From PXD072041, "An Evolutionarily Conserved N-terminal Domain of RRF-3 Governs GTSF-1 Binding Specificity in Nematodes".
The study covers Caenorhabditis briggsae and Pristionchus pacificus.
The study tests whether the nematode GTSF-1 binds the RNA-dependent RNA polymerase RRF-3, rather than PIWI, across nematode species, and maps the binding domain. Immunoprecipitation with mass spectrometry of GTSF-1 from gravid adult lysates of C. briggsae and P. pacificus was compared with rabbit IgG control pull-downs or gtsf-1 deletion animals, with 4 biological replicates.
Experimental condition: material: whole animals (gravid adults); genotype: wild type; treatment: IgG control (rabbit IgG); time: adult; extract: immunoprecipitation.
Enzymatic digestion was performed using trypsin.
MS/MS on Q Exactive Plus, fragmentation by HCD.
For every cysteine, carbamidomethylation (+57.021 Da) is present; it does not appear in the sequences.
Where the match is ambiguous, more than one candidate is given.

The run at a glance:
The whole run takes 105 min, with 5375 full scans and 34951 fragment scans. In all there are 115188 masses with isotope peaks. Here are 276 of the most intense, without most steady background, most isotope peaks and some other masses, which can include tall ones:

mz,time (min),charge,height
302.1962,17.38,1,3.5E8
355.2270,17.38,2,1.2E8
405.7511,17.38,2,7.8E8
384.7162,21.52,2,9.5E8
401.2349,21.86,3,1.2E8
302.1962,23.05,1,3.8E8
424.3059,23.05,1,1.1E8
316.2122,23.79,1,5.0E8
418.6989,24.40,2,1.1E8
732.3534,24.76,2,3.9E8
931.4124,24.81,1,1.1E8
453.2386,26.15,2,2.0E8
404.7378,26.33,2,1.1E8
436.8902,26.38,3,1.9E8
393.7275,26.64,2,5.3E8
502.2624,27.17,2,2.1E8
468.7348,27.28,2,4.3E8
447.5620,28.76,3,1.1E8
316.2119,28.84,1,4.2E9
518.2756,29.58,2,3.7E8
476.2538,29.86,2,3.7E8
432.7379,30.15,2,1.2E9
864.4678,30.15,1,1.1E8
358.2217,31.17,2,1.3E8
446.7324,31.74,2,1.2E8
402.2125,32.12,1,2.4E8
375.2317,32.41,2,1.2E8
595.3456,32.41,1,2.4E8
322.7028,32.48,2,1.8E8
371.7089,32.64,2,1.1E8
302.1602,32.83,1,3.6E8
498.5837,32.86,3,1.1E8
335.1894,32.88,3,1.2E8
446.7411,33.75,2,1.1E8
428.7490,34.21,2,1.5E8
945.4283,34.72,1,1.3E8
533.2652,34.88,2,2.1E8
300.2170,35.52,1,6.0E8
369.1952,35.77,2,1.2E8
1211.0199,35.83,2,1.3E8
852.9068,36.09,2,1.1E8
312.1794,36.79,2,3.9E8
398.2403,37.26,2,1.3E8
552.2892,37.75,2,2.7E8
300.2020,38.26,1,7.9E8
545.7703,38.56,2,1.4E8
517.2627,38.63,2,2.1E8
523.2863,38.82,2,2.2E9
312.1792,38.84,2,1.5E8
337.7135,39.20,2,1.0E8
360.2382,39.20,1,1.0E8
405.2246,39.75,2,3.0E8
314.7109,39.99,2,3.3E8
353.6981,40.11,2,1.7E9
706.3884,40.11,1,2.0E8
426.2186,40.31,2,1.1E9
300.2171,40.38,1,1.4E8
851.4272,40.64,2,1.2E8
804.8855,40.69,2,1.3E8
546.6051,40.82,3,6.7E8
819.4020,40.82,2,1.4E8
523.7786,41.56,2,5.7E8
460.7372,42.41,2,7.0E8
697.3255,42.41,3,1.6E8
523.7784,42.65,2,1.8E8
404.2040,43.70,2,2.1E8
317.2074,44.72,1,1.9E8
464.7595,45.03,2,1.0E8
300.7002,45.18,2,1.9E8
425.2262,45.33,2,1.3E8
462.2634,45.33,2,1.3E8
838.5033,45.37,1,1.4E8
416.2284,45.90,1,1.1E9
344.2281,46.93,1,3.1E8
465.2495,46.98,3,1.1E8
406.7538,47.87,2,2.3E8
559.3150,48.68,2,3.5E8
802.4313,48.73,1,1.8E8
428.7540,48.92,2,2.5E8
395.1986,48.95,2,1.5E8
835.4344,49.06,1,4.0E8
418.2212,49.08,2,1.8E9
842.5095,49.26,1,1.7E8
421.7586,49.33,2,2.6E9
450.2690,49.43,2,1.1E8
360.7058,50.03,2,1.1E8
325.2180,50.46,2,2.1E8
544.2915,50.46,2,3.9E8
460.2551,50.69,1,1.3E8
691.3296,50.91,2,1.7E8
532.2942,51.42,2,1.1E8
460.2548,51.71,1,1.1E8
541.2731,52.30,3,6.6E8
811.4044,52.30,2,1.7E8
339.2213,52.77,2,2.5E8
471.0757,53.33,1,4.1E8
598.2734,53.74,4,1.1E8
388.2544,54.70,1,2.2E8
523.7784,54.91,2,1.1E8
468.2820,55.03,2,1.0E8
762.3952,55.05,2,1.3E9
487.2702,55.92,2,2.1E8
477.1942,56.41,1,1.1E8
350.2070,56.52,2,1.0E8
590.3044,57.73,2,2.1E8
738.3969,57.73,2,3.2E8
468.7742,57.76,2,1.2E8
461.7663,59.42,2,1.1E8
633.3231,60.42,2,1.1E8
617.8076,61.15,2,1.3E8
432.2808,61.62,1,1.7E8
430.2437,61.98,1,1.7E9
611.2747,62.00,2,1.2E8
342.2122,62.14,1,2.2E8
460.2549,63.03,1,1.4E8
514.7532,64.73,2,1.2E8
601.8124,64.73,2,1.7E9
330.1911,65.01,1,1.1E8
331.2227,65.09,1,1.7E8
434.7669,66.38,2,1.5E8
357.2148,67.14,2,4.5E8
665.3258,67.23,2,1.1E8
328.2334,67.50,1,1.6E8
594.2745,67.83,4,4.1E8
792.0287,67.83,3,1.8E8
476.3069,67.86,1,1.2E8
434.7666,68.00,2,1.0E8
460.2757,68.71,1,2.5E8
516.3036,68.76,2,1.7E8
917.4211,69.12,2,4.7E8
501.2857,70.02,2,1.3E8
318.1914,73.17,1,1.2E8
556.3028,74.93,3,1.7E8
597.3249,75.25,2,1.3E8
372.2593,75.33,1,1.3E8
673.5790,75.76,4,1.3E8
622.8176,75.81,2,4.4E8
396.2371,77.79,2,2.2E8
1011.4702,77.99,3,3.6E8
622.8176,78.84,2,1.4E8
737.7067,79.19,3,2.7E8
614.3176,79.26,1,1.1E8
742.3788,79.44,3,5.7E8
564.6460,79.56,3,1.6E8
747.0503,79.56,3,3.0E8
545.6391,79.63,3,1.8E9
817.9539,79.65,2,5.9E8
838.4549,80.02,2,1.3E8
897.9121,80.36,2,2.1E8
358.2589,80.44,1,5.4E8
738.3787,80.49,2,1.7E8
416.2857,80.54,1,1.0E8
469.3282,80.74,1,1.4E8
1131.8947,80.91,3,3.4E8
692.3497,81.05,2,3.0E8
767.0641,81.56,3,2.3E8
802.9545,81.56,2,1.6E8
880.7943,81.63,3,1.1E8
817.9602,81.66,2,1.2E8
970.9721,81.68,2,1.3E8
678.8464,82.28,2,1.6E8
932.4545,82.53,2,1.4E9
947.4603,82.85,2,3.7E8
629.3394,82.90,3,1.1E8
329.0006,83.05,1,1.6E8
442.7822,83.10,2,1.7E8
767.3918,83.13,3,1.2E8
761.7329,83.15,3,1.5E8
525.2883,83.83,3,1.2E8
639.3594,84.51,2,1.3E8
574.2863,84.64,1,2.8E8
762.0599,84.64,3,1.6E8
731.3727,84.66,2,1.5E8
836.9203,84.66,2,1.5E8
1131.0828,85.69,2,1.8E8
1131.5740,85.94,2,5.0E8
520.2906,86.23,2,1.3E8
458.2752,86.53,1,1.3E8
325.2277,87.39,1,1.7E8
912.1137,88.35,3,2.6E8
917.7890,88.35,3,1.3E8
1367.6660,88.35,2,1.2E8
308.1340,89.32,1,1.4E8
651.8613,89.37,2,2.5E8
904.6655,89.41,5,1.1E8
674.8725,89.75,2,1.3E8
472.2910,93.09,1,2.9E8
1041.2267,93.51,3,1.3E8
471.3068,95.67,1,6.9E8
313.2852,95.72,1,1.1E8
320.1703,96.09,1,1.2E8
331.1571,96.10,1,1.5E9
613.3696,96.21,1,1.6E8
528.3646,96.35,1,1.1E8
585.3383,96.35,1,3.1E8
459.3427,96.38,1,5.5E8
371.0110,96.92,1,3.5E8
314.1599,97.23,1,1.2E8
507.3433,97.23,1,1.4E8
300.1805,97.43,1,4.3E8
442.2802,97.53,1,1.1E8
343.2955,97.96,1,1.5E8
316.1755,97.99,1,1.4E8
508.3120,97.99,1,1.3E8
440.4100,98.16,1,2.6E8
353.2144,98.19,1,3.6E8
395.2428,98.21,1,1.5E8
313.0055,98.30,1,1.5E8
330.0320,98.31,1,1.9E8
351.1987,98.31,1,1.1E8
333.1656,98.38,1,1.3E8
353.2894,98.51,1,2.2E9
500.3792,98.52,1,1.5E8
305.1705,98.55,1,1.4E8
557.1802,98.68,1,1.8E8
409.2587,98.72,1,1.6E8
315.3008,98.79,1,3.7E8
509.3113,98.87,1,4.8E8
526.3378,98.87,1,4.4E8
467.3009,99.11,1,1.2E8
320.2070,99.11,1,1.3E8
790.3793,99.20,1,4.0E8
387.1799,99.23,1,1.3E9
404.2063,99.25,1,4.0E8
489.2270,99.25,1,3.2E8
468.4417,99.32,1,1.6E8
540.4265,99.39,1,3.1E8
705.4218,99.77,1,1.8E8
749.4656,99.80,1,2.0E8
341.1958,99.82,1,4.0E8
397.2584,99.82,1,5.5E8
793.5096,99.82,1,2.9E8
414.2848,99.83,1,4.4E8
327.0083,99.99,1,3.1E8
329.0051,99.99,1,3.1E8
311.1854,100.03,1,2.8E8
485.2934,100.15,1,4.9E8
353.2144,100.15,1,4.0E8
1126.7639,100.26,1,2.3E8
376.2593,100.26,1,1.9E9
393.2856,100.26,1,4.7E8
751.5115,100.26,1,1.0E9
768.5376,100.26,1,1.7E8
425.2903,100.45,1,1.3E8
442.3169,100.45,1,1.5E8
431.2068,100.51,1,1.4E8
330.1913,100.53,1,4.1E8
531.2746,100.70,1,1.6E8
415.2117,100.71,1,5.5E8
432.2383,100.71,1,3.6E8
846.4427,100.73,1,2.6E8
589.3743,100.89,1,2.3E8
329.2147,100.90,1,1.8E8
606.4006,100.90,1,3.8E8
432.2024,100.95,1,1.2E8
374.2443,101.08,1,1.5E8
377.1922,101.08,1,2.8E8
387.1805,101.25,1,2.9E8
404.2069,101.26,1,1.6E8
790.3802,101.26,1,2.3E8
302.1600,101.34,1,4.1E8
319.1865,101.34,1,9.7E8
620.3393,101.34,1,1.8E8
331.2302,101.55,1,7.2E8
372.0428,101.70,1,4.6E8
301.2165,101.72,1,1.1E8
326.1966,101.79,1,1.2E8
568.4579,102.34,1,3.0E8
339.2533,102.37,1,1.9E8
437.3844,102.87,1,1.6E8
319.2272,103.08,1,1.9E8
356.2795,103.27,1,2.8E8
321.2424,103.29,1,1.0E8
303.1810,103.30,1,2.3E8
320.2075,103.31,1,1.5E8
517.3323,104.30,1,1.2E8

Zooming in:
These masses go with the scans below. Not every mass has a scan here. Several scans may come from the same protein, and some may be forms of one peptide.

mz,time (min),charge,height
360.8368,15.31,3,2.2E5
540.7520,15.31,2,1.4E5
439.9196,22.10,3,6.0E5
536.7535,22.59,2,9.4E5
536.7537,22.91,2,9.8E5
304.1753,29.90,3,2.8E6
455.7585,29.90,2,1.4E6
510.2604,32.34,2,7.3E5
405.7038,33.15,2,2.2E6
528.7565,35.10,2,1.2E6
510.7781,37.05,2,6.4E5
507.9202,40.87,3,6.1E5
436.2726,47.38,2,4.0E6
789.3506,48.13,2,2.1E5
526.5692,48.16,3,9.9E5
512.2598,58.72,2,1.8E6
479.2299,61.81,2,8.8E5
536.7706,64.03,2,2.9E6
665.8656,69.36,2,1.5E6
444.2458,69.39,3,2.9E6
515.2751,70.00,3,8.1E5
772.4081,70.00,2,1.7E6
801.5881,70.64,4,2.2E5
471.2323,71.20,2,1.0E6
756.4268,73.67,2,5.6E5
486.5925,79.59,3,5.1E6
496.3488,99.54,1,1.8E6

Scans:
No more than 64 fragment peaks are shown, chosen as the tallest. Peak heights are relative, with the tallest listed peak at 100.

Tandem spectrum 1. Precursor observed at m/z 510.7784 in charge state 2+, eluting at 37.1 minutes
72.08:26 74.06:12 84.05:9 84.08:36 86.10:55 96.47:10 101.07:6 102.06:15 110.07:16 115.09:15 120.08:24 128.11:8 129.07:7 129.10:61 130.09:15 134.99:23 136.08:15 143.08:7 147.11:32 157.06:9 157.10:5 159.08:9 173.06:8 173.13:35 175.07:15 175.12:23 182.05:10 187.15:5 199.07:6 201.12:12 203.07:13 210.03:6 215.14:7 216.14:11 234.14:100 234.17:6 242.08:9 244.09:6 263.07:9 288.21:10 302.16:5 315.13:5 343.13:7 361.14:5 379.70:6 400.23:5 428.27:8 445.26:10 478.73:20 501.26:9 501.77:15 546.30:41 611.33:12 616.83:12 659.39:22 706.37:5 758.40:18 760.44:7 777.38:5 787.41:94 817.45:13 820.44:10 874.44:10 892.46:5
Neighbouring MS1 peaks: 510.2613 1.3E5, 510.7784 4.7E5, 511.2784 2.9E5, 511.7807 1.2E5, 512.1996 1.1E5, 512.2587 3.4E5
Proposed peptides:
  SLARPFDSK | 0.55
  none of these | 0.45
Protein: Myosin-3 (WBGene00094650, A0A2A6C1A8, Pristionchus pacificus), if the peptide is right
Annotated peaks:
234.14 y2
787.41 b7
129.10 y1-H2O
86.10 immonium L/I
84.08 immonium K-NH3
173.13 a2
147.11 y1
120.08 immonium F
175.07 int. DS-CO
501.77 prec-H2O^2
130.09 y1-NH3
203.07 int. DS
201.12 b2
216.14 y2-H2O
820.44 y7
874.44 b8
428.27 b4

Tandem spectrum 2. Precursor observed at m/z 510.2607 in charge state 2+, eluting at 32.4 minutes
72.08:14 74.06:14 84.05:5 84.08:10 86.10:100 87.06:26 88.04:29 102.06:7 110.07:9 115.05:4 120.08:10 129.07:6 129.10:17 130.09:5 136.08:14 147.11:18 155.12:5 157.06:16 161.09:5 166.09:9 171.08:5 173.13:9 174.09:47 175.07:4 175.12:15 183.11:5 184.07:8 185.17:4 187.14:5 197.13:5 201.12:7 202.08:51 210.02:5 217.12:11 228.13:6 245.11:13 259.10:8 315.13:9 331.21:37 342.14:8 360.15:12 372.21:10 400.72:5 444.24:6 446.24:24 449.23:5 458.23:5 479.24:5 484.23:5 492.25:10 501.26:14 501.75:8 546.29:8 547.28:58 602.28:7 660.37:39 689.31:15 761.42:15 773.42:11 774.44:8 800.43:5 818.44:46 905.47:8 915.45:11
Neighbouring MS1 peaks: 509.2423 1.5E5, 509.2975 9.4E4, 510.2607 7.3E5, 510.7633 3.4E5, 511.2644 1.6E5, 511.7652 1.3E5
Proposed peptides:
  NSSAIVDWK | 0.70
  none of these | 0.30
Protein: Cwp-4 (WBGene00102551, A0A2A6C0G8, Pristionchus pacificus), if the peptide is right
Annotated peaks:
86.10 immonium L/I
547.28 y4
202.08 b2
174.09 a2
818.44 y7
660.37 y5
88.04 immonium D
87.06 a1
147.11 y1
129.10 y1-H2O
157.06 int. SS-H2O
72.08 immonium V
501.26 prec-H2O^2
360.15 b4
84.08 immonium K-NH3
184.07 b2-H2O
501.75 prec-NH3^2
342.14 b4-H2O
905.47 y8
444.24 y8-H2O^2
400.72 y7-H2O^2
130.09 y1-NH3
800.43 y7-H2O
175.07 int. SS

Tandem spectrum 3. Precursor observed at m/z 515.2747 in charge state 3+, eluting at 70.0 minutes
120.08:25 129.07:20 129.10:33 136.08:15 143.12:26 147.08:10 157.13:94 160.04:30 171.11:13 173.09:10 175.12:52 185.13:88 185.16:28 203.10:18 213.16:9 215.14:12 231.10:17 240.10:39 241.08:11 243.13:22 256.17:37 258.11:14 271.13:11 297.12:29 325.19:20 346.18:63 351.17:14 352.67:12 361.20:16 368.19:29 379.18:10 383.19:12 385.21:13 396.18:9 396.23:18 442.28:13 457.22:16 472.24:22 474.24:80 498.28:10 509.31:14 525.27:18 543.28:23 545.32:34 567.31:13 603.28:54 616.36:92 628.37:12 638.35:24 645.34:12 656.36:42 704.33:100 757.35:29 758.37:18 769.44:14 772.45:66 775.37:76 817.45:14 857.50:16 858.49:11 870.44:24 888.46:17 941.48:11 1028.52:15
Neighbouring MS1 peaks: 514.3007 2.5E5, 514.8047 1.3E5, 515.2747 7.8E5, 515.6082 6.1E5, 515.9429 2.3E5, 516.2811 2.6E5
Proposed peptides:
  IAALESALATEQGNR | 0.99
Protein: Myosin-3 (WBGene00094650, A0A2A6C1A8, Pristionchus pacificus)
Annotated peaks:
704.33 y6
157.13 a2
185.13 b2
474.24 y4
775.37 y7
346.18 y3
603.28 y5
175.12 y1
656.36 b7
240.10 int. EQ-H2O
256.17 b3
638.35 b7-H2O
870.44 y8-H2O
243.13 int. LE
203.10 int. TE-CO
231.10 int. TE
888.46 y8
457.22 y4-NH3
1028.52 y10-H2O
769.44 b8
258.11 int. EQ
567.31 b6-H2O
352.67 y6^2
215.14 int. LE-CO
628.37 a7
941.48 y9-H2O
173.09 int. AT
379.18 y7-H2O^2

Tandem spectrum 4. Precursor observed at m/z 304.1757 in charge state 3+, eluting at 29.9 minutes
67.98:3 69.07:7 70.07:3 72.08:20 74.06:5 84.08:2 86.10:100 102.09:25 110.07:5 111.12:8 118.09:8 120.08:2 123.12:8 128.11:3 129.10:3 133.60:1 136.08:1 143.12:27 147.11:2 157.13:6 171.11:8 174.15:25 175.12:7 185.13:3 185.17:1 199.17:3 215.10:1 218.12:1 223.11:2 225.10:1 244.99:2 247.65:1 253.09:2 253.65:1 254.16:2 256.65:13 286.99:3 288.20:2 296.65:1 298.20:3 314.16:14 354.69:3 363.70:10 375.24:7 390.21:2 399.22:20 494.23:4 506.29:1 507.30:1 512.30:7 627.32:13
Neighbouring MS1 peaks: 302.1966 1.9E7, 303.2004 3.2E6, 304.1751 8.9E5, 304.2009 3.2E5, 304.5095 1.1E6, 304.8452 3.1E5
Proposed peptides:
  IAVDHSIR | 0.99
Protein: Rab-10 (WBGene00094695, A0A2A6BUA8, Pristionchus pacificus)
Annotated peaks:
86.10 immonium L/I
143.12 int. AV-CO
72.08 immonium V
314.16 y5^2
256.65 y4^2
627.32 y5
363.70 y6^2
171.11 int. AV
512.30 y4
175.12 y1
375.24 y3
157.13 a2
110.07 immonium H
354.69 y6-H2O^2
185.13 b2
390.21 y7-H2O^2
253.09 int. DH
288.20 y2
247.65 y4-H2O^2
225.10 int. HS
215.10 int. VD

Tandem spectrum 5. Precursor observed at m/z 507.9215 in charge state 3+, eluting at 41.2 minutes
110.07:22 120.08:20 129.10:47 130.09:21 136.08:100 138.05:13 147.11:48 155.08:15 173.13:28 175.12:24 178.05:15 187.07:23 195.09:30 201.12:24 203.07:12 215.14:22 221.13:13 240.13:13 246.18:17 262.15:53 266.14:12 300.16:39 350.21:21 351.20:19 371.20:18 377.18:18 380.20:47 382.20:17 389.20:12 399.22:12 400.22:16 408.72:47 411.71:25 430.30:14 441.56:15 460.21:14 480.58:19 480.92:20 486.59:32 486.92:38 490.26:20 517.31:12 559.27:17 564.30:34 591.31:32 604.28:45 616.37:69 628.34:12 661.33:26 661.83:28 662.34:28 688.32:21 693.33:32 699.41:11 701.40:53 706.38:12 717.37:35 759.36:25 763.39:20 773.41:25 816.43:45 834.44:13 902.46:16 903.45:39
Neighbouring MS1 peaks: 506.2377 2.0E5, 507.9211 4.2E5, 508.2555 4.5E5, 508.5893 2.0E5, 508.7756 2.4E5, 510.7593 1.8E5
Proposed peptides:
  SDKEVEAM[Oxidation]GELAVK | 0.99
Protein: Myosin-3 (WBGene00094650, A0A2A6C1A8, Pristionchus pacificus)
Annotated peaks:
616.37 y6
147.11 y1
408.72 y8-H2O^2
129.10 y1-H2O
816.43 y8-H2O
300.16 int. VEA
486.92 prec-CH4SO^3 iso1
486.59 prec-CH4SO^3
759.36 b7
130.09 y1-NH3
688.32 b6
350.21 y7-CH4SO^2
371.20 int. GELA
246.18 y2
559.27 b5
382.20 y7^2
460.21 b4
430.30 y4
834.44 y8
203.07 b2
699.41 y7-CH4SO

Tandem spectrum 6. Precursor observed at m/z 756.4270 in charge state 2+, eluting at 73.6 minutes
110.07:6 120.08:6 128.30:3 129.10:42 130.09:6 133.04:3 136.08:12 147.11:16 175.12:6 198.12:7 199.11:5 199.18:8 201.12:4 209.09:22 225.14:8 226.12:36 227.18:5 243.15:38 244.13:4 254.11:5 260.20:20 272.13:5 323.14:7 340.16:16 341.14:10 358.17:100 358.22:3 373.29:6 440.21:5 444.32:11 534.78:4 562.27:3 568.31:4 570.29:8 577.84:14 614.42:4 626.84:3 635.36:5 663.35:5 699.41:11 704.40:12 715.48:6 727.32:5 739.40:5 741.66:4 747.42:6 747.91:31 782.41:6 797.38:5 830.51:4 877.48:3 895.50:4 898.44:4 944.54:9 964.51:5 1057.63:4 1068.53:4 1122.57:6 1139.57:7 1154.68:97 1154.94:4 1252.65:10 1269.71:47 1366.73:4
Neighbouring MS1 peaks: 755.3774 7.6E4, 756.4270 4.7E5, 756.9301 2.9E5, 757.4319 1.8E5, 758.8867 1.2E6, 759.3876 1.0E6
Proposed peptides:
  NKDPLNDTAVALLK | 0.50
  NKDPLNDTAVAILK | 0.50
Protein: Myosin-3 (WBGene00094650, A0A2A6C1A8, Pristionchus pacificus)
Annotated peaks, assuming the first:
358.17 b3
1154.68 y11
1269.71 y12
129.10 y1-H2O
243.15 b2
226.12 b2-NH3
747.91 prec-NH3^2
260.20 y2
147.11 y1
340.16 b3-H2O
577.84 y11^2
444.32 y4
699.41 y13^2
341.14 b3-NH3
1252.65 b12
944.54 y9
225.14 b2-H2O
570.29 b11^2
199.18 int. LL-CO
1139.57 b11
747.42 prec-H2O^2
130.09 y1-NH3
715.48 y7
373.29 y3
227.18 int. LL
440.21 int. DPLN
635.36 y12^2
797.38 b7
568.31 b5
244.13 int. KD
1068.53 b10
1057.63 y10
898.44 b8
830.51 y8
614.42 y6
534.78 b10^2
626.84 b12^2

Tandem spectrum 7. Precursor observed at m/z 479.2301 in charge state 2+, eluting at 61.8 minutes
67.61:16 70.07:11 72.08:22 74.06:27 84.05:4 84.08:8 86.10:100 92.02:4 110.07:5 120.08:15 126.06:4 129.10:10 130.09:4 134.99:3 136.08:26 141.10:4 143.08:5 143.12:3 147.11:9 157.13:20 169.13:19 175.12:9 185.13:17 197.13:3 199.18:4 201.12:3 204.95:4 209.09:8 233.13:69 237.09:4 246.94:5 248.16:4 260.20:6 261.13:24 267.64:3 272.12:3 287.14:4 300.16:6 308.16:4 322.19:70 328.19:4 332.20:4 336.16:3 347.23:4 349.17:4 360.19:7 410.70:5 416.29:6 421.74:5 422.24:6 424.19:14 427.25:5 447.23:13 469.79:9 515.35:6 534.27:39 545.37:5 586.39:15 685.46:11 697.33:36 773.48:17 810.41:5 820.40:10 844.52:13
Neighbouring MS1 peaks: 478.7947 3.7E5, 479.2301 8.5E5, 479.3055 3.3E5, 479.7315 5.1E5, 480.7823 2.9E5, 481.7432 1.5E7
Proposed peptides:
  M[Oxidation]IYPDFR | 0.98
Protein: Myosin-3 (WBGene00094650, A0A2A6C1A8, Pristionchus pacificus)
Annotated peaks:
86.10 immonium L/I
322.19 y2
233.13 a2
534.27 y4
697.33 y5
136.08 immonium Y
261.13 b2
120.08 immonium F
424.19 b3
447.23 prec-CH4SO^2
70.07 immonium P
175.12 y1
360.19 b3-CH4SO
810.41 y6
349.17 y5^2
197.13 b2-CH4SO
267.64 y4^2

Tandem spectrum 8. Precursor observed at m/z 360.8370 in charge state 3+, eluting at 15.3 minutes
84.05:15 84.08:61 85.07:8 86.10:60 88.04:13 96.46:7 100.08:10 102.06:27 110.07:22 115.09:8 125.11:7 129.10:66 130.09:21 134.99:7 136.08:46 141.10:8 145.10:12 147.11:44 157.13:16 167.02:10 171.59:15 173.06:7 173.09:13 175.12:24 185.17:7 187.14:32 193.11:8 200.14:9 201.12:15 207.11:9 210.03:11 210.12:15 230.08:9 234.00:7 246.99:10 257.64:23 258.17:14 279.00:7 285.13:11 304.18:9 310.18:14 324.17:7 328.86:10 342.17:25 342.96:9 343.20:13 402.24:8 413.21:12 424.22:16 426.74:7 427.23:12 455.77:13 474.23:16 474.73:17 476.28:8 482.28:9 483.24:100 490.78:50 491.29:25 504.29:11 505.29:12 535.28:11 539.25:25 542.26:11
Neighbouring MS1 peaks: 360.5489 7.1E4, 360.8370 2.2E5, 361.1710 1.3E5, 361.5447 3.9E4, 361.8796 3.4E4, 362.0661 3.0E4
Proposed peptides:
  [Acetyl]-NGKAEDNYK | 0.85
  none of these | 0.15
Annotated peaks:
129.10 y1-H2O
84.08 immonium K-NH3
136.08 immonium Y
147.11 y1
102.06 immonium E
539.25 y4
342.17 b3
130.09 y1-NH3
424.22 y3
84.05 immonium E-H2O
171.59 b3^2
310.18 y2
88.04 immonium D
413.21 b4
542.26 b5
207.11 b4^2
324.17 b3-H2O

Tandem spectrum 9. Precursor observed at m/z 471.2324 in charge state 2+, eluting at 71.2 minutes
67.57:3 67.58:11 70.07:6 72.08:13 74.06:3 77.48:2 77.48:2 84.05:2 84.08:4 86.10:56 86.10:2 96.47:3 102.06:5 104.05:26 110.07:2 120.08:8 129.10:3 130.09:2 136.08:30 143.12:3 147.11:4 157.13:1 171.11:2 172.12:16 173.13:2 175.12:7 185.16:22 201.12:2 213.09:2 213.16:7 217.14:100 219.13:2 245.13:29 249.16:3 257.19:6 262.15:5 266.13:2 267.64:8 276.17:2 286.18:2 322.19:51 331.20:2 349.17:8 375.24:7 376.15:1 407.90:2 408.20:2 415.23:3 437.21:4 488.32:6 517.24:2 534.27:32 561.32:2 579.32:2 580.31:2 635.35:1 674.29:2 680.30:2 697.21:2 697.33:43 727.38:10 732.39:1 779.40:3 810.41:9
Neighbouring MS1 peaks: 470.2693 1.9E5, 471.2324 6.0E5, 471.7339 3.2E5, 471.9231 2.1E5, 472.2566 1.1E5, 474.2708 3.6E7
Relative to scan 7, this peptide measures about 16.00 Da lighter. Recurring here: that scan's y1, y2, y4, y4^2, y5, y5^2 and y6. Shifted by that mass: that scan's b2 to 245.13, b3 to 408.20.
Proposed peptides:
  MIYPDFR | 0.99
Protein: Myosin-3 (WBGene00094650, A0A2A6C1A8, Pristionchus pacificus)
Annotated peaks:
217.14 a2
86.10 immonium L/I
322.19 y2
697.33 y5
534.27 y4
136.08 immonium Y
245.13 b2
104.05 immonium M
810.41 y6
120.08 immonium F
349.17 y5^2
267.64 y4^2
175.12 y1
70.07 immonium P
437.21 y3
517.24 y4-NH3
680.30 y5-NH3
408.20 b3
213.09 int. PD
376.15 int. YPD

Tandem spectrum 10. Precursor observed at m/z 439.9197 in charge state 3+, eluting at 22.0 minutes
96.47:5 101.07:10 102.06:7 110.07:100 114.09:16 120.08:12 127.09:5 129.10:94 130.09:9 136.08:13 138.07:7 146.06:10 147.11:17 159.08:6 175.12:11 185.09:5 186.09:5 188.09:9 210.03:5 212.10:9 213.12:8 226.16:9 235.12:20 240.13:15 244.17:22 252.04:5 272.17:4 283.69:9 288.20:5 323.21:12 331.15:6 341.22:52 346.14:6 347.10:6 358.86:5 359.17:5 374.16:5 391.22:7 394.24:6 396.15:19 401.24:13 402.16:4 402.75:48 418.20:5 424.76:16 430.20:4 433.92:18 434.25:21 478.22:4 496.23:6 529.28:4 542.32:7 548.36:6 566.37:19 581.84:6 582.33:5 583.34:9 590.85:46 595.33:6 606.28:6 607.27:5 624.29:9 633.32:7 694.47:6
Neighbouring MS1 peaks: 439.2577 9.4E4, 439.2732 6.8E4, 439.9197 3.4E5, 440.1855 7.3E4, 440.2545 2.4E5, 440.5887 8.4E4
Proposed peptides:
  HPNFQKPKPPK | 0.99
Protein: Myosin-3 (WBGene00094650, A0A2A6C1A8, Pristionchus pacificus)
Annotated peaks:
110.07 immonium H
129.10 y1-H2O
341.22 y3
590.85 y10^2
244.17 y2
434.25 prec-H2O^3 iso1
235.12 b2
566.37 y5
433.92 prec-H2O^3
147.11 y1
120.08 immonium F
323.21 y3-H2O
101.07 immonium Q
283.69 y5^2
226.16 y2-H2O
212.10 int. PN
130.09 y1-NH3
624.29 b5
542.32 y9^2
496.23 b4
394.24 y10^3
606.28 b5-H2O
331.15 b3-H2O
694.47 y6
582.33 y10-NH3^2
359.17 int. PNF
478.22 b4-H2O
529.28 b9-NH3^2

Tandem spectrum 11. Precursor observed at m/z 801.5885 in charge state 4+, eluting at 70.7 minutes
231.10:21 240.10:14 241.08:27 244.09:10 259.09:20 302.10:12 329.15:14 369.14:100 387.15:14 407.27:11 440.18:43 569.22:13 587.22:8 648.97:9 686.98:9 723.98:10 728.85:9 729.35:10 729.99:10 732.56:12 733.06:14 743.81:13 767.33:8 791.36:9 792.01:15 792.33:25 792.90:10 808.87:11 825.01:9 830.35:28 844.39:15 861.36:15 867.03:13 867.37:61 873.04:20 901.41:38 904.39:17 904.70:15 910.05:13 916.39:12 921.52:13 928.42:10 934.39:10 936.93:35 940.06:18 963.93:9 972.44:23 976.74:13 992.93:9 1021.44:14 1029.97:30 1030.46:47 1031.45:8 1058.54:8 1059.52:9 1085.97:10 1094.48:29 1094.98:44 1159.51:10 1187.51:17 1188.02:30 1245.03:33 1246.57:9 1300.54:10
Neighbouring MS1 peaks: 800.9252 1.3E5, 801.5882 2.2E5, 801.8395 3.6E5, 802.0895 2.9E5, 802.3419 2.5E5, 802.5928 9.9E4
Proposed peptides:
  EEQAEQDGEEDAANACHNFGVNHEDFLK | 0.99
Protein: Myosin-3 (WBGene00094650, A0A2A6C1A8, Pristionchus pacificus)
Annotated peaks:
369.14 b3-H2O
1094.98 y19^2 iso1
440.18 b4-H2O
901.41 y15^2
936.93 y16^2
1245.03 y22^2
1188.02 y21^2 iso1
1029.97 y18^2
1094.48 y19^2
830.35 y22^3
241.08 b2-H2O
972.44 y17^2
231.10 a2
873.04 y23^3
259.09 b2
1187.51 y21^2
792.01 y21^3
844.39 y14^2
387.15 b3
1021.44 y18-NH3^2
329.15 int. EQA
569.22 b5-H2O
302.10 int. DGE
808.87 y13^2
407.27 y3
1085.97 y19-NH3^2
1300.54 y23-NH3^2
244.09 int. QD
729.99 y19^3
729.35 y12^2 iso1
928.42 y16-NH3^2
728.85 y12^2
686.98 y18^3
963.93 y17-NH3^2
587.22 b5
1058.54 y9

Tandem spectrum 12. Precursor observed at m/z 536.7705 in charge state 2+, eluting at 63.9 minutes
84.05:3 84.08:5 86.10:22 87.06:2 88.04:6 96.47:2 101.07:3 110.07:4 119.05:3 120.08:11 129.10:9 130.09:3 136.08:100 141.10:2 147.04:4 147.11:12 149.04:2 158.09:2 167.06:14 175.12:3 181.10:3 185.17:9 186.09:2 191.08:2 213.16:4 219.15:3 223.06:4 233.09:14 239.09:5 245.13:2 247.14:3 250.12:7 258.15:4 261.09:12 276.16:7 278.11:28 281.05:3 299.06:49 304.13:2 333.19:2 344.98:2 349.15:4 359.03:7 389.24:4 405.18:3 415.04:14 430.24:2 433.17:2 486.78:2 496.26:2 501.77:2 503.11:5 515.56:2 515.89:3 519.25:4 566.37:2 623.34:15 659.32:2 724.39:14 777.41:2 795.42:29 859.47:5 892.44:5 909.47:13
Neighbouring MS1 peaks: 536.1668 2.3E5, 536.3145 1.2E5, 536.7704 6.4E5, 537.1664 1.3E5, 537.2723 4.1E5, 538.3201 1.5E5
Proposed peptides:
  YNATSFLEK | 0.99
Protein: Myosin-3 (WBGene00094650, A0A2A6C1A8, Pristionchus pacificus)
Annotated peaks:
136.08 immonium Y
795.42 y7
278.11 b2
86.10 immonium L/I
623.34 y5
724.39 y6
909.47 y8
261.09 b2-NH3
147.11 y1
120.08 immonium F
129.10 y1-H2O
250.12 a2
276.16 y2
84.08 immonium K-NH3
892.44 y8-NH3
349.15 b3
258.15 y2-H2O
389.24 y3
130.09 y1-NH3
84.05 immonium E-H2O
186.09 int. NA
777.41 y7-H2O
87.06 immonium N
433.17 b4-NH3
158.09 int. NA-CO

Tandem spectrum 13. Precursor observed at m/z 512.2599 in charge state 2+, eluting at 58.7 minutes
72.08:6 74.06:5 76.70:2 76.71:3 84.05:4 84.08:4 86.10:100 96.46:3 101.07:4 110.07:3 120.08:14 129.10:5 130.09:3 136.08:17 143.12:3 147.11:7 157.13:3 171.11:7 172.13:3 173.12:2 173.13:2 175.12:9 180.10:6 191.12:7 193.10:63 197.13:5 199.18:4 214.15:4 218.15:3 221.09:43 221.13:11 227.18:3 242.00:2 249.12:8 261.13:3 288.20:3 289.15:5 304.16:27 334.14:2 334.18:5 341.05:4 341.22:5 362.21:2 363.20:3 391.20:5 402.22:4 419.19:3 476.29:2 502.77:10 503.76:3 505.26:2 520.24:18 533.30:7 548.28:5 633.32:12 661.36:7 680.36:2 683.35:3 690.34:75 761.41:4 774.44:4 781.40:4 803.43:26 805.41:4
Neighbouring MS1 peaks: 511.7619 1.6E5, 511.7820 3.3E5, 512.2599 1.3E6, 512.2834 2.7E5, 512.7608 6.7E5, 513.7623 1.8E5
Proposed peptides:
  GYLGLTDER | 0.99
Protein: Myosin-3 (WBGene00094650, A0A2A6C1A8, Pristionchus pacificus)
Annotated peaks:
86.10 immonium L/I
690.34 y6
193.10 a2
221.09 b2
304.16 y2
803.43 y7
520.24 y4
136.08 immonium Y
633.32 y5
175.12 y1
171.11 int. LG
334.18 b3
74.06 immonium T
391.20 b4
402.22 y7^2
84.05 immonium E-H2O
363.20 a4
419.19 y3
143.12 int. LG-CO
Likely co-fragmented peptide: QLTFSEVAK, 2+, precursor 511.78. Ions: y1 147.11, y2 218.15, y5 533.30, y6 680.36, y7 781.40, b7 805.41

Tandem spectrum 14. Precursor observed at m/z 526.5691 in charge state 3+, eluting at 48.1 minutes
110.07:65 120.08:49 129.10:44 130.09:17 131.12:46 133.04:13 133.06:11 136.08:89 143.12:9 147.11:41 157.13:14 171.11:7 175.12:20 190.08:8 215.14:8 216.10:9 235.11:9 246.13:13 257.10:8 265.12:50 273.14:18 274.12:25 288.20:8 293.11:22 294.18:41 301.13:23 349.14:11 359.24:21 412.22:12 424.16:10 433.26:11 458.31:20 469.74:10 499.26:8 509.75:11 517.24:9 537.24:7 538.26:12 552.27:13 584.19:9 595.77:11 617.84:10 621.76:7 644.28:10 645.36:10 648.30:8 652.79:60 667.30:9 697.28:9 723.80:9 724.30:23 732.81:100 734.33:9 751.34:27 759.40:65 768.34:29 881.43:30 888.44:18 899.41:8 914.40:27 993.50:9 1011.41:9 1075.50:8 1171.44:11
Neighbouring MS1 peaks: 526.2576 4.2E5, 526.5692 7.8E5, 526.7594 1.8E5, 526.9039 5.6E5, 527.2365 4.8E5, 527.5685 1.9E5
Proposed peptides:
  LCNDGHLTDEEFK | 0.99
Protein: Myosin-3 (WBGene00094650, A0A2A6C1A8, Pristionchus pacificus)
Annotated peaks:
732.81 y12^2
110.07 immonium H
652.79 y11^2
120.08 immonium F
129.10 y1-H2O
294.18 y2
147.11 y1
881.43 y7
768.34 y6
274.12 b2
724.30 y12-NH3^2
130.09 y1-NH3
133.04 immonium C(cam)
552.27 y4
246.13 a2
538.26 y9^2
349.14 b6^2
595.77 y10^2
509.75 y8^2
644.28 y11-NH3^2
424.16 int. NDGH
697.28 b6
723.80 y12-H2O^2
667.30 y5
215.14 int. LT
1075.50 y9

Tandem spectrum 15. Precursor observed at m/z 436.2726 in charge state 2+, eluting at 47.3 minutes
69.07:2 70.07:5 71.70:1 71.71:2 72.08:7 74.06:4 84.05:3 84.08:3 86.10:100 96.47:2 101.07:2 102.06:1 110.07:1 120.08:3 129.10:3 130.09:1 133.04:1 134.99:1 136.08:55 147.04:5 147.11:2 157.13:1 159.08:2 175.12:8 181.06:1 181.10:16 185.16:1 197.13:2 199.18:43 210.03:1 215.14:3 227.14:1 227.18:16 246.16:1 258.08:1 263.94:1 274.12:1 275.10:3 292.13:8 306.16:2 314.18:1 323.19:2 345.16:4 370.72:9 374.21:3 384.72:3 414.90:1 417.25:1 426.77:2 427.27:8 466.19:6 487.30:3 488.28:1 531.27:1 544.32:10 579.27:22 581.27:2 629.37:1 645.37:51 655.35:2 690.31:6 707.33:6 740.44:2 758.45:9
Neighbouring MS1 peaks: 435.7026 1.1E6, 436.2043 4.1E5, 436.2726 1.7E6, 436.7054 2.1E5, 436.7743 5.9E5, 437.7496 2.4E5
Proposed peptides:
  ILTGLQAR | 0.99
Protein: Myosin-3 (WBGene00094650, A0A2A6C1A8, Pristionchus pacificus)
Annotated peaks:
86.10 immonium L/I
645.37 y6
199.18 a2
227.18 b2
544.32 y5
370.72 y7-H2O^2
758.45 y7
175.12 y1
427.27 prec-H2O^2
74.06 immonium T
374.21 y3
84.05 immonium Q-NH3
215.14 int. LT
487.30 y4
740.44 y7-H2O
323.19 y6^2
101.07 immonium Q
197.13 int. LT-H2O
159.08 int. TG
314.18 y6-H2O^2
246.16 y2

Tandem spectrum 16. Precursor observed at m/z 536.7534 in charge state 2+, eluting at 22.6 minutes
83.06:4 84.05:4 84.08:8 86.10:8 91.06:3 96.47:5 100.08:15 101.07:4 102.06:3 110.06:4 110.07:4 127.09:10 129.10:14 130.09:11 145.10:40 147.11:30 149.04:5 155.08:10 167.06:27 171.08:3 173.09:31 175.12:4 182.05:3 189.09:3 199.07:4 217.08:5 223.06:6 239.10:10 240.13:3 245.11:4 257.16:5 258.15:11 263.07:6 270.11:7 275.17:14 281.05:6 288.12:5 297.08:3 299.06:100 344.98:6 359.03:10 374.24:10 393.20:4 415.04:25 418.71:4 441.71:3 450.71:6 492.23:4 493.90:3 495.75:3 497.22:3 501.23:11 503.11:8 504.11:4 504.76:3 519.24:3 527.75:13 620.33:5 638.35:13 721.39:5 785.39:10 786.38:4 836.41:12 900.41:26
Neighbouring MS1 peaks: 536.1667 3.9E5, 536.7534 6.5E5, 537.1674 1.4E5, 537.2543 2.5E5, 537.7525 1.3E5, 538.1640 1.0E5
Proposed peptides:
  ATDM[Oxidation]TYVQK | 0.99
Protein: Myosin-3 (WBGene00094650, A0A2A6C1A8, Pristionchus pacificus)
Annotated peaks:
145.10 a2
173.09 b2
147.11 y1
900.41 y7
275.17 y2
129.10 y1-H2O
638.35 y5
527.75 prec-H2O^2
836.41 y7-CH4SO
258.15 y2-NH3
501.23 y8^2
130.09 y1-NH3
155.08 b2-H2O
374.24 y3
785.39 y6
84.08 immonium K-NH3
270.11 b3-H2O
450.71 y7^2
263.07 int. DM[Oxidation]
217.08 int. TD
288.12 b3
257.16 y2-H2O
721.39 y6-CH4SO
418.71 y7-CH4SO^2
101.07 immonium Q
199.07 int. TD-H2O
492.23 y8-H2O^2
84.05 immonium Q-NH3
393.20 y6^2
441.71 y7-H2O^2
189.09 int. TD-CO

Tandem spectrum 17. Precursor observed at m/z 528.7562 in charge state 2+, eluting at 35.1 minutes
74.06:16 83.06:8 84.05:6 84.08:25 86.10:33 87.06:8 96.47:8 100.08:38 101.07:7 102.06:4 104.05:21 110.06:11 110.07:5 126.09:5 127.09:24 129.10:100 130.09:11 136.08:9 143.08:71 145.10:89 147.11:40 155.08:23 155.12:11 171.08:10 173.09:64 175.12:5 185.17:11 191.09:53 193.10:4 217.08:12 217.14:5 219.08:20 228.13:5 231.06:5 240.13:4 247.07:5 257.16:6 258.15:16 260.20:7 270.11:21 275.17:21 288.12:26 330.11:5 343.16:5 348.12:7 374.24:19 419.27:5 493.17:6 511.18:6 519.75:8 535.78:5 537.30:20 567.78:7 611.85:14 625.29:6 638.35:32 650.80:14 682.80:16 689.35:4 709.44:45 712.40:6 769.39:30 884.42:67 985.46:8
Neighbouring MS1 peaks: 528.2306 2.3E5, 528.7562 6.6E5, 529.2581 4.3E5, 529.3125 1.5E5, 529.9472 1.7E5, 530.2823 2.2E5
Against scan 16, the neutral mass is about 15.99 Da lighter. The peaks in common include scan 16's b2, b3, y1, y2, y3 and y5. Shifted by that mass: that scan's y6 to 769.39, y7 to 884.42.
Proposed peptides:
  ATDMTYVQK | 0.99
Protein: Myosin-3 (WBGene00094650, A0A2A6C1A8, Pristionchus pacificus)
Annotated peaks:
129.10 y1-H2O
145.10 a2
884.42 y7
173.09 b2
147.11 y1
638.35 y5
769.39 y6
288.12 b3
84.08 immonium K-NH3
155.08 b2-H2O
275.17 y2
104.05 immonium M
270.11 b3-H2O
219.08 int. DM-CO
537.30 y4
374.24 y3
258.15 y2-NH3
74.06 immonium T
217.08 int. TD
130.09 y1-NH3
136.08 immonium Y
985.46 y8
519.75 prec-H2O^2
348.12 int. TDM
101.07 immonium Q
257.16 y2-H2O
511.18 int. DMTY
84.05 immonium Q-NH3
330.11 int. TDM-H2O
247.07 int. DM
228.13 int. VQ

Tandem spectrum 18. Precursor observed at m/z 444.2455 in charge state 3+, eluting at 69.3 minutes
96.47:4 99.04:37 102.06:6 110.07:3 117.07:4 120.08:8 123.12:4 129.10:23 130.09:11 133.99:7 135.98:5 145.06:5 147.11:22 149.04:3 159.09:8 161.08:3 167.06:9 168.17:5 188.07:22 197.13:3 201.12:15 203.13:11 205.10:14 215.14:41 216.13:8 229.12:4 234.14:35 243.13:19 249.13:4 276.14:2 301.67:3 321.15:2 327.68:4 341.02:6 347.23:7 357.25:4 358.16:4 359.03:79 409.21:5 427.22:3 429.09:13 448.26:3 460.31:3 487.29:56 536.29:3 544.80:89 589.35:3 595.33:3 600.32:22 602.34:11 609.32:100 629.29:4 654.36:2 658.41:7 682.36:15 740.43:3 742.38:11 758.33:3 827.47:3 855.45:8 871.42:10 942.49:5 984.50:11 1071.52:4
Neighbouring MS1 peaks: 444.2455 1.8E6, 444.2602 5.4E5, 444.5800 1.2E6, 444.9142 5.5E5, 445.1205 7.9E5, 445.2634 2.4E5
Proposed peptides:
  LEDLRDEILSK | 0.99
Protein: Myosin-3 (WBGene00094650, A0A2A6C1A8, Pristionchus pacificus)
Annotated peaks:
609.32 y10^2
544.80 y9^2
487.29 y8^2
215.14 a2
234.14 y2
129.10 y1-H2O
600.32 y10-H2O^2
147.11 y1
243.13 b2
201.12 int. LS
130.09 y1-NH3
984.50 b8
871.42 b7
216.13 y2-H2O
347.23 y3
102.06 immonium E
358.16 b3
229.12 int. DL
536.29 y9-NH3^2
460.31 y4

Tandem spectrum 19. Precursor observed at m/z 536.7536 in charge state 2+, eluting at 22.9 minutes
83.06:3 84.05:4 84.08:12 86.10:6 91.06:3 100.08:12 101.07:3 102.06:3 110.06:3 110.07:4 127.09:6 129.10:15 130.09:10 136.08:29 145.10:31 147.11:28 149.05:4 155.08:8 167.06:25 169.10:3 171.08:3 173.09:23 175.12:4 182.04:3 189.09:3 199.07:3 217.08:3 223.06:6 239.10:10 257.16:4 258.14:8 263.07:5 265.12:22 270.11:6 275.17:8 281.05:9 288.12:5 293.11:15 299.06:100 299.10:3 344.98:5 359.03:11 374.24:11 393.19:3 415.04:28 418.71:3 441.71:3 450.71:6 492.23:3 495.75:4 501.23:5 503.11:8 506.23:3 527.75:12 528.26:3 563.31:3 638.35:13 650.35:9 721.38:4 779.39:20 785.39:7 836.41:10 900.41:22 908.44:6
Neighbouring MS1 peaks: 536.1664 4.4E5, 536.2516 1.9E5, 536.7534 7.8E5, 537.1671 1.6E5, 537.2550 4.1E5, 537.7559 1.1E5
The same precursor as scan 16 and at about the same time. The peaks in common include that scan's y2, y3, y5, y6, y6^2, y7, y7^2 and y8^2.
Proposed peptides:
  ATDM[Oxidation]TYVQK | 0.99
Protein: Myosin-3 (WBGene00094650, A0A2A6C1A8, Pristionchus pacificus)
Annotated peaks:
145.10 a2
136.08 immonium Y
147.11 y1
173.09 b2
900.41 y7
129.10 y1-H2O
638.35 y5
84.08 immonium K-NH3
527.75 prec-H2O^2
374.24 y3
836.41 y7-CH4SO
130.09 y1-NH3
258.14 y2-NH3
275.17 y2
155.08 b2-H2O
785.39 y6
270.11 b3-H2O
450.71 y7^2
501.23 y8^2
288.12 b3
257.16 y2-H2O
721.38 y6-CH4SO
84.05 immonium Q-NH3
492.23 y8-H2O^2
441.71 y7-H2O^2
418.71 y7-CH4SO^2
101.07 immonium Q
393.19 y6^2

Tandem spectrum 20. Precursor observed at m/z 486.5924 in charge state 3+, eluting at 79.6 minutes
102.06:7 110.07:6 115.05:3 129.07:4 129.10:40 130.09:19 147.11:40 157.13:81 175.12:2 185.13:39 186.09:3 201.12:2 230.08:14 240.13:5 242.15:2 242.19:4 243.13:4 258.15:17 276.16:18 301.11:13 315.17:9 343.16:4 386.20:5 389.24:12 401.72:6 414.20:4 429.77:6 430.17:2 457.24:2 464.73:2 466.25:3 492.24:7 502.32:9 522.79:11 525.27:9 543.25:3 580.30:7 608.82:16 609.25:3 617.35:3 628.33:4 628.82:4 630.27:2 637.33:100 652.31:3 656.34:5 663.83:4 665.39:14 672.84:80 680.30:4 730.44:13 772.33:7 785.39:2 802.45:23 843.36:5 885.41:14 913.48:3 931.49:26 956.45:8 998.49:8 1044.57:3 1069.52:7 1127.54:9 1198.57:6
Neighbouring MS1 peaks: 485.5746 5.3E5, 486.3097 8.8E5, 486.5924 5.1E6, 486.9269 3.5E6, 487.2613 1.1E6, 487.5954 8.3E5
Proposed peptides:
  LAGGDIEHYLLEK | 0.99
Protein: Myosin-3 (WBGene00094650, A0A2A6C1A8, Pristionchus pacificus)
Annotated peaks:
637.33 y11^2
157.13 a2
672.84 y12^2
147.11 y1
129.10 y1-H2O
185.13 b2
931.49 y7
802.45 y6
130.09 y1-NH3
276.16 y2
258.15 y2-H2O
608.82 y10^2
230.08 int. GGD
665.39 y5
301.11 int. AGGD
389.24 y3
522.79 y8^2
502.32 y4
956.45 b9
580.30 y9^2
102.06 immonium E
110.07 immonium H
401.72 y6^2
386.20 a5
129.07 int. AG
243.13 int. IE
414.20 b5
663.83 y12-H2O^2
343.16 int. GGDI
1044.57 y8
186.09 int. AGG
466.25 y7^2
913.48 y7-H2O
115.05 int. GG
457.24 y7-H2O^2
242.15 b3
430.17 int. EHY

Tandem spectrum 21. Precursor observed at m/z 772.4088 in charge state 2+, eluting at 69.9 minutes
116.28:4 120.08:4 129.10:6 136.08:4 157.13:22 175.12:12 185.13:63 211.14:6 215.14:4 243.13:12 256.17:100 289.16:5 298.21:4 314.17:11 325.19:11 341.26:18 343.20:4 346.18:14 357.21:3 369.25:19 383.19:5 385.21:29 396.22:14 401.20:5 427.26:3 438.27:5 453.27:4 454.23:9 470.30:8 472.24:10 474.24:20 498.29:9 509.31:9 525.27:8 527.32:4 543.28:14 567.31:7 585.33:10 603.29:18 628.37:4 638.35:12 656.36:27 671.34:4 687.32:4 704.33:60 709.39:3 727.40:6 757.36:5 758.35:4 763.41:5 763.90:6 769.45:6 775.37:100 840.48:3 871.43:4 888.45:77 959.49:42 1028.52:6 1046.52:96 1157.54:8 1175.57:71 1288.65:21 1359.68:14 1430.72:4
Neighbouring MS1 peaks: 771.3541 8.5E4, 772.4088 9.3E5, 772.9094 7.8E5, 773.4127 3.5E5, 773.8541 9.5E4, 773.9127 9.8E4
Same neutral mass as scan 3, at another charge and at about the same time. Recurring here: that scan's b8, y1, y3, y4, y5, y6, y7 and y8.
Proposed peptides:
  IAALESALATEQGNR | 0.99
Protein: Myosin-3 (WBGene00094650, A0A2A6C1A8, Pristionchus pacificus)
Annotated peaks:
256.17 b3
775.37 y7
1046.52 y10
888.45 y8
1175.57 y11
185.13 b2
704.33 y6
959.49 y9
385.21 int. AALE
656.36 b7
157.13 a2
1288.65 y12
474.24 y4
369.25 b4
603.29 y5
341.26 a4
346.18 y3
1359.68 y13
638.35 b7-H2O
175.12 y1
243.13 int. LE
314.17 int. ALE
585.33 b6
498.29 b5
470.30 a5
567.31 b6-H2O
769.45 b8
1028.52 y10-H2O
763.90 prec-NH3^2
289.16 y2
757.36 y7-H2O
401.20 int. ALES
763.41 prec-H2O^2
215.14 int. LE-CO
671.34 y13-H2O^2
758.35 y7-NH3
871.43 y8-NH3
343.20 int. SALA
628.37 a7
1430.72 y14
840.48 b9
357.21 int. ALAT

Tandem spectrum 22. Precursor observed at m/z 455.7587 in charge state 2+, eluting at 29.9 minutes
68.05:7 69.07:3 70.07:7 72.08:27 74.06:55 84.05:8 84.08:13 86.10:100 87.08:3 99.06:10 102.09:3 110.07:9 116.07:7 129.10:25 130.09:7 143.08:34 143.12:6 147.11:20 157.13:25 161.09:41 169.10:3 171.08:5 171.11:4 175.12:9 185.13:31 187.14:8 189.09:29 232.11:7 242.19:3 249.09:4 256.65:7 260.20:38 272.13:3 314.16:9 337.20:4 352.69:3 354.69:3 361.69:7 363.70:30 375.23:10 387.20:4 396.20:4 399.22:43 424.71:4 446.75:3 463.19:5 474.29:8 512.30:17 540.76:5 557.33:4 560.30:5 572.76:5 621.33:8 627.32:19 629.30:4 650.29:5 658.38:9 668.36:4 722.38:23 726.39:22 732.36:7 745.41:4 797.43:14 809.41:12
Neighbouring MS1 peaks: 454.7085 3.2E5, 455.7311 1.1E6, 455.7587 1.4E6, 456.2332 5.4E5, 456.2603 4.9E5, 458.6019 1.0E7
The same neutral mass as scan 4, at another charge and at about the same time. Recurring here: that scan's b2, y1, y4, y4^2, y5, y5^2 and y6^2.
Proposed peptides:
  IAVDHSIR | 0.99
Protein: Rab-10 (WBGene00094695, A0A2A6BUA8, Pristionchus pacificus)
Annotated peaks:
86.10 immonium L/I
185.13 b2
363.70 y6^2
72.08 immonium V
157.13 a2
726.39 y6
627.32 y5
512.30 y4
797.43 y7
110.07 immonium H
314.16 y5^2
175.12 y1
256.65 y4^2
143.12 int. AV-CO
171.11 int. AV
446.75 prec-H2O^2
354.69 y6-H2O^2

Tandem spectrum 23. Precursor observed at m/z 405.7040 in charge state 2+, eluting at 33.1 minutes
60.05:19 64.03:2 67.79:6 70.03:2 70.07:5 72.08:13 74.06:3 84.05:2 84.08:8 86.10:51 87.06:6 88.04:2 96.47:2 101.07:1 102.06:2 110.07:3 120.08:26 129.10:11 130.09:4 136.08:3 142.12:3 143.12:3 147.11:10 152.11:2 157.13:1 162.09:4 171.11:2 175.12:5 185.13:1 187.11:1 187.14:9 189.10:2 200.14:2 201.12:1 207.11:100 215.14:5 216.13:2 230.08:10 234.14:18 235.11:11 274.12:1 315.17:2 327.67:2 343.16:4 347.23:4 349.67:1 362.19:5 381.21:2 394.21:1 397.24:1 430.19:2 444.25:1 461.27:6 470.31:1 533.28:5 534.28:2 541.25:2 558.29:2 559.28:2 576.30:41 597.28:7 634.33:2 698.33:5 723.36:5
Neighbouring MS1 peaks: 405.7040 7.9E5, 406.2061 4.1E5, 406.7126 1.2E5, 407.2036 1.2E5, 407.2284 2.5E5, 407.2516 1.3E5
Proposed peptides:
  SFDNISK | 0.99
Protein: Rab-10 (WBGene00094695, A0A2A6BUA8, Pristionchus pacificus)
Annotated peaks:
207.11 a2
86.10 immonium L/I
576.30 y5
120.08 immonium F
60.05 a1
234.14 y2
129.10 y1-H2O
235.11 b2
230.08 int. DN
147.11 y1
84.08 immonium K-NH3
461.27 y4
87.06 immonium N
723.36 y6
362.19 y6^2
347.23 y3
130.09 y1-NH3
343.16 int. DNI
216.13 y2-H2O
88.04 immonium D
315.17 int. NIS
559.28 y5-NH3
430.19 int. DNIS
558.29 y5-H2O
201.12 int. IS
444.25 y4-NH3

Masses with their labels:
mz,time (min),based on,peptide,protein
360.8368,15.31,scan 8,[Acetyl]-NGKAEDNYK,-
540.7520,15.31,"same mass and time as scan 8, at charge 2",[Acetyl]-NGKAEDNYK,-
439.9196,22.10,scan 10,HPNFQKPKPPK,Myosin-3 (A0A2A6C1A8)
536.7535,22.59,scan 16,ATDM[Oxidation]TYVQK,Myosin-3 (A0A2A6C1A8)
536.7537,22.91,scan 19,ATDM[Oxidation]TYVQK,Myosin-3 (A0A2A6C1A8)
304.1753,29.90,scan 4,IAVDHSIR,Rab-10 (A0A2A6BUA8)
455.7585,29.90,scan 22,IAVDHSIR,Rab-10 (A0A2A6BUA8)
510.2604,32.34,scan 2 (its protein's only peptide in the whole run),NSSAIVDWK (uncertain),"Cwp-4 (A0A2A6C0G8), if the peptide is right (rests on one peptide)"
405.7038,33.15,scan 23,SFDNISK,Rab-10 (A0A2A6BUA8)
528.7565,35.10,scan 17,ATDMTYVQK,Myosin-3 (A0A2A6C1A8)
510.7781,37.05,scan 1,SLARPFDSK (uncertain),"Myosin-3 (A0A2A6C1A8), if the peptide is right"
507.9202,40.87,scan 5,SDKEVEAM[Oxidation]GELAVK,Myosin-3 (A0A2A6C1A8)
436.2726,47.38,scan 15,ILTGLQAR,Myosin-3 (A0A2A6C1A8)
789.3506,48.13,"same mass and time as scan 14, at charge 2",LCNDGHLTDEEFK,Myosin-3 (A0A2A6C1A8)
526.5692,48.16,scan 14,LCNDGHLTDEEFK,Myosin-3 (A0A2A6C1A8)
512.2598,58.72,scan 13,GYLGLTDER,Myosin-3 (A0A2A6C1A8)
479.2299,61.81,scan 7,M[Oxidation]IYPDFR,Myosin-3 (A0A2A6C1A8)
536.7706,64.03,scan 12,YNATSFLEK,Myosin-3 (A0A2A6C1A8)
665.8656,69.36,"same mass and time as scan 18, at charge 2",LEDLRDEILSK,Myosin-3 (A0A2A6C1A8)
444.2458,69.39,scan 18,LEDLRDEILSK,Myosin-3 (A0A2A6C1A8)
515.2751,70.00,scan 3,IAALESALATEQGNR,Myosin-3 (A0A2A6C1A8)
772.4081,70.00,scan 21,IAALESALATEQGNR,Myosin-3 (A0A2A6C1A8)
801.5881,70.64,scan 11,EEQAEQDGEEDAANACHNFGVNHEDFLK,Myosin-3 (A0A2A6C1A8)
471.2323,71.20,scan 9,MIYPDFR,Myosin-3 (A0A2A6C1A8)
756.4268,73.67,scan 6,NKDPLNDTAVALLK (I or L uncertain),Myosin-3 (A0A2A6C1A8)
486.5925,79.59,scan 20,LAGGDIEHYLLEK,Myosin-3 (A0A2A6C1A8)
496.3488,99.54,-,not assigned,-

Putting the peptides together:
- Scans 3, 5, 6, 7, 9, 10, 11, 12, 13, 14, 15, 16, 17, 18, 19, 20 and 21: 13 peptides of Myosin-3 (WBGene00094650, A0A2A6C1A8, Pristionchus pacificus). These scans cover residues 258-270, 370-397, 544-552, 561-571, 590-612, 741-747, 774-786, 802-820, 823-831 and 871-899 of its 1920 residues. Scan 1 may belong here too.
- Scans 4, 22 and 23: 2 peptides of Rab-10 (WBGene00094695, A0A2A6BUA8, Pristionchus pacificus). These scans cover residues 96-102 and 140-147 of its 201 residues.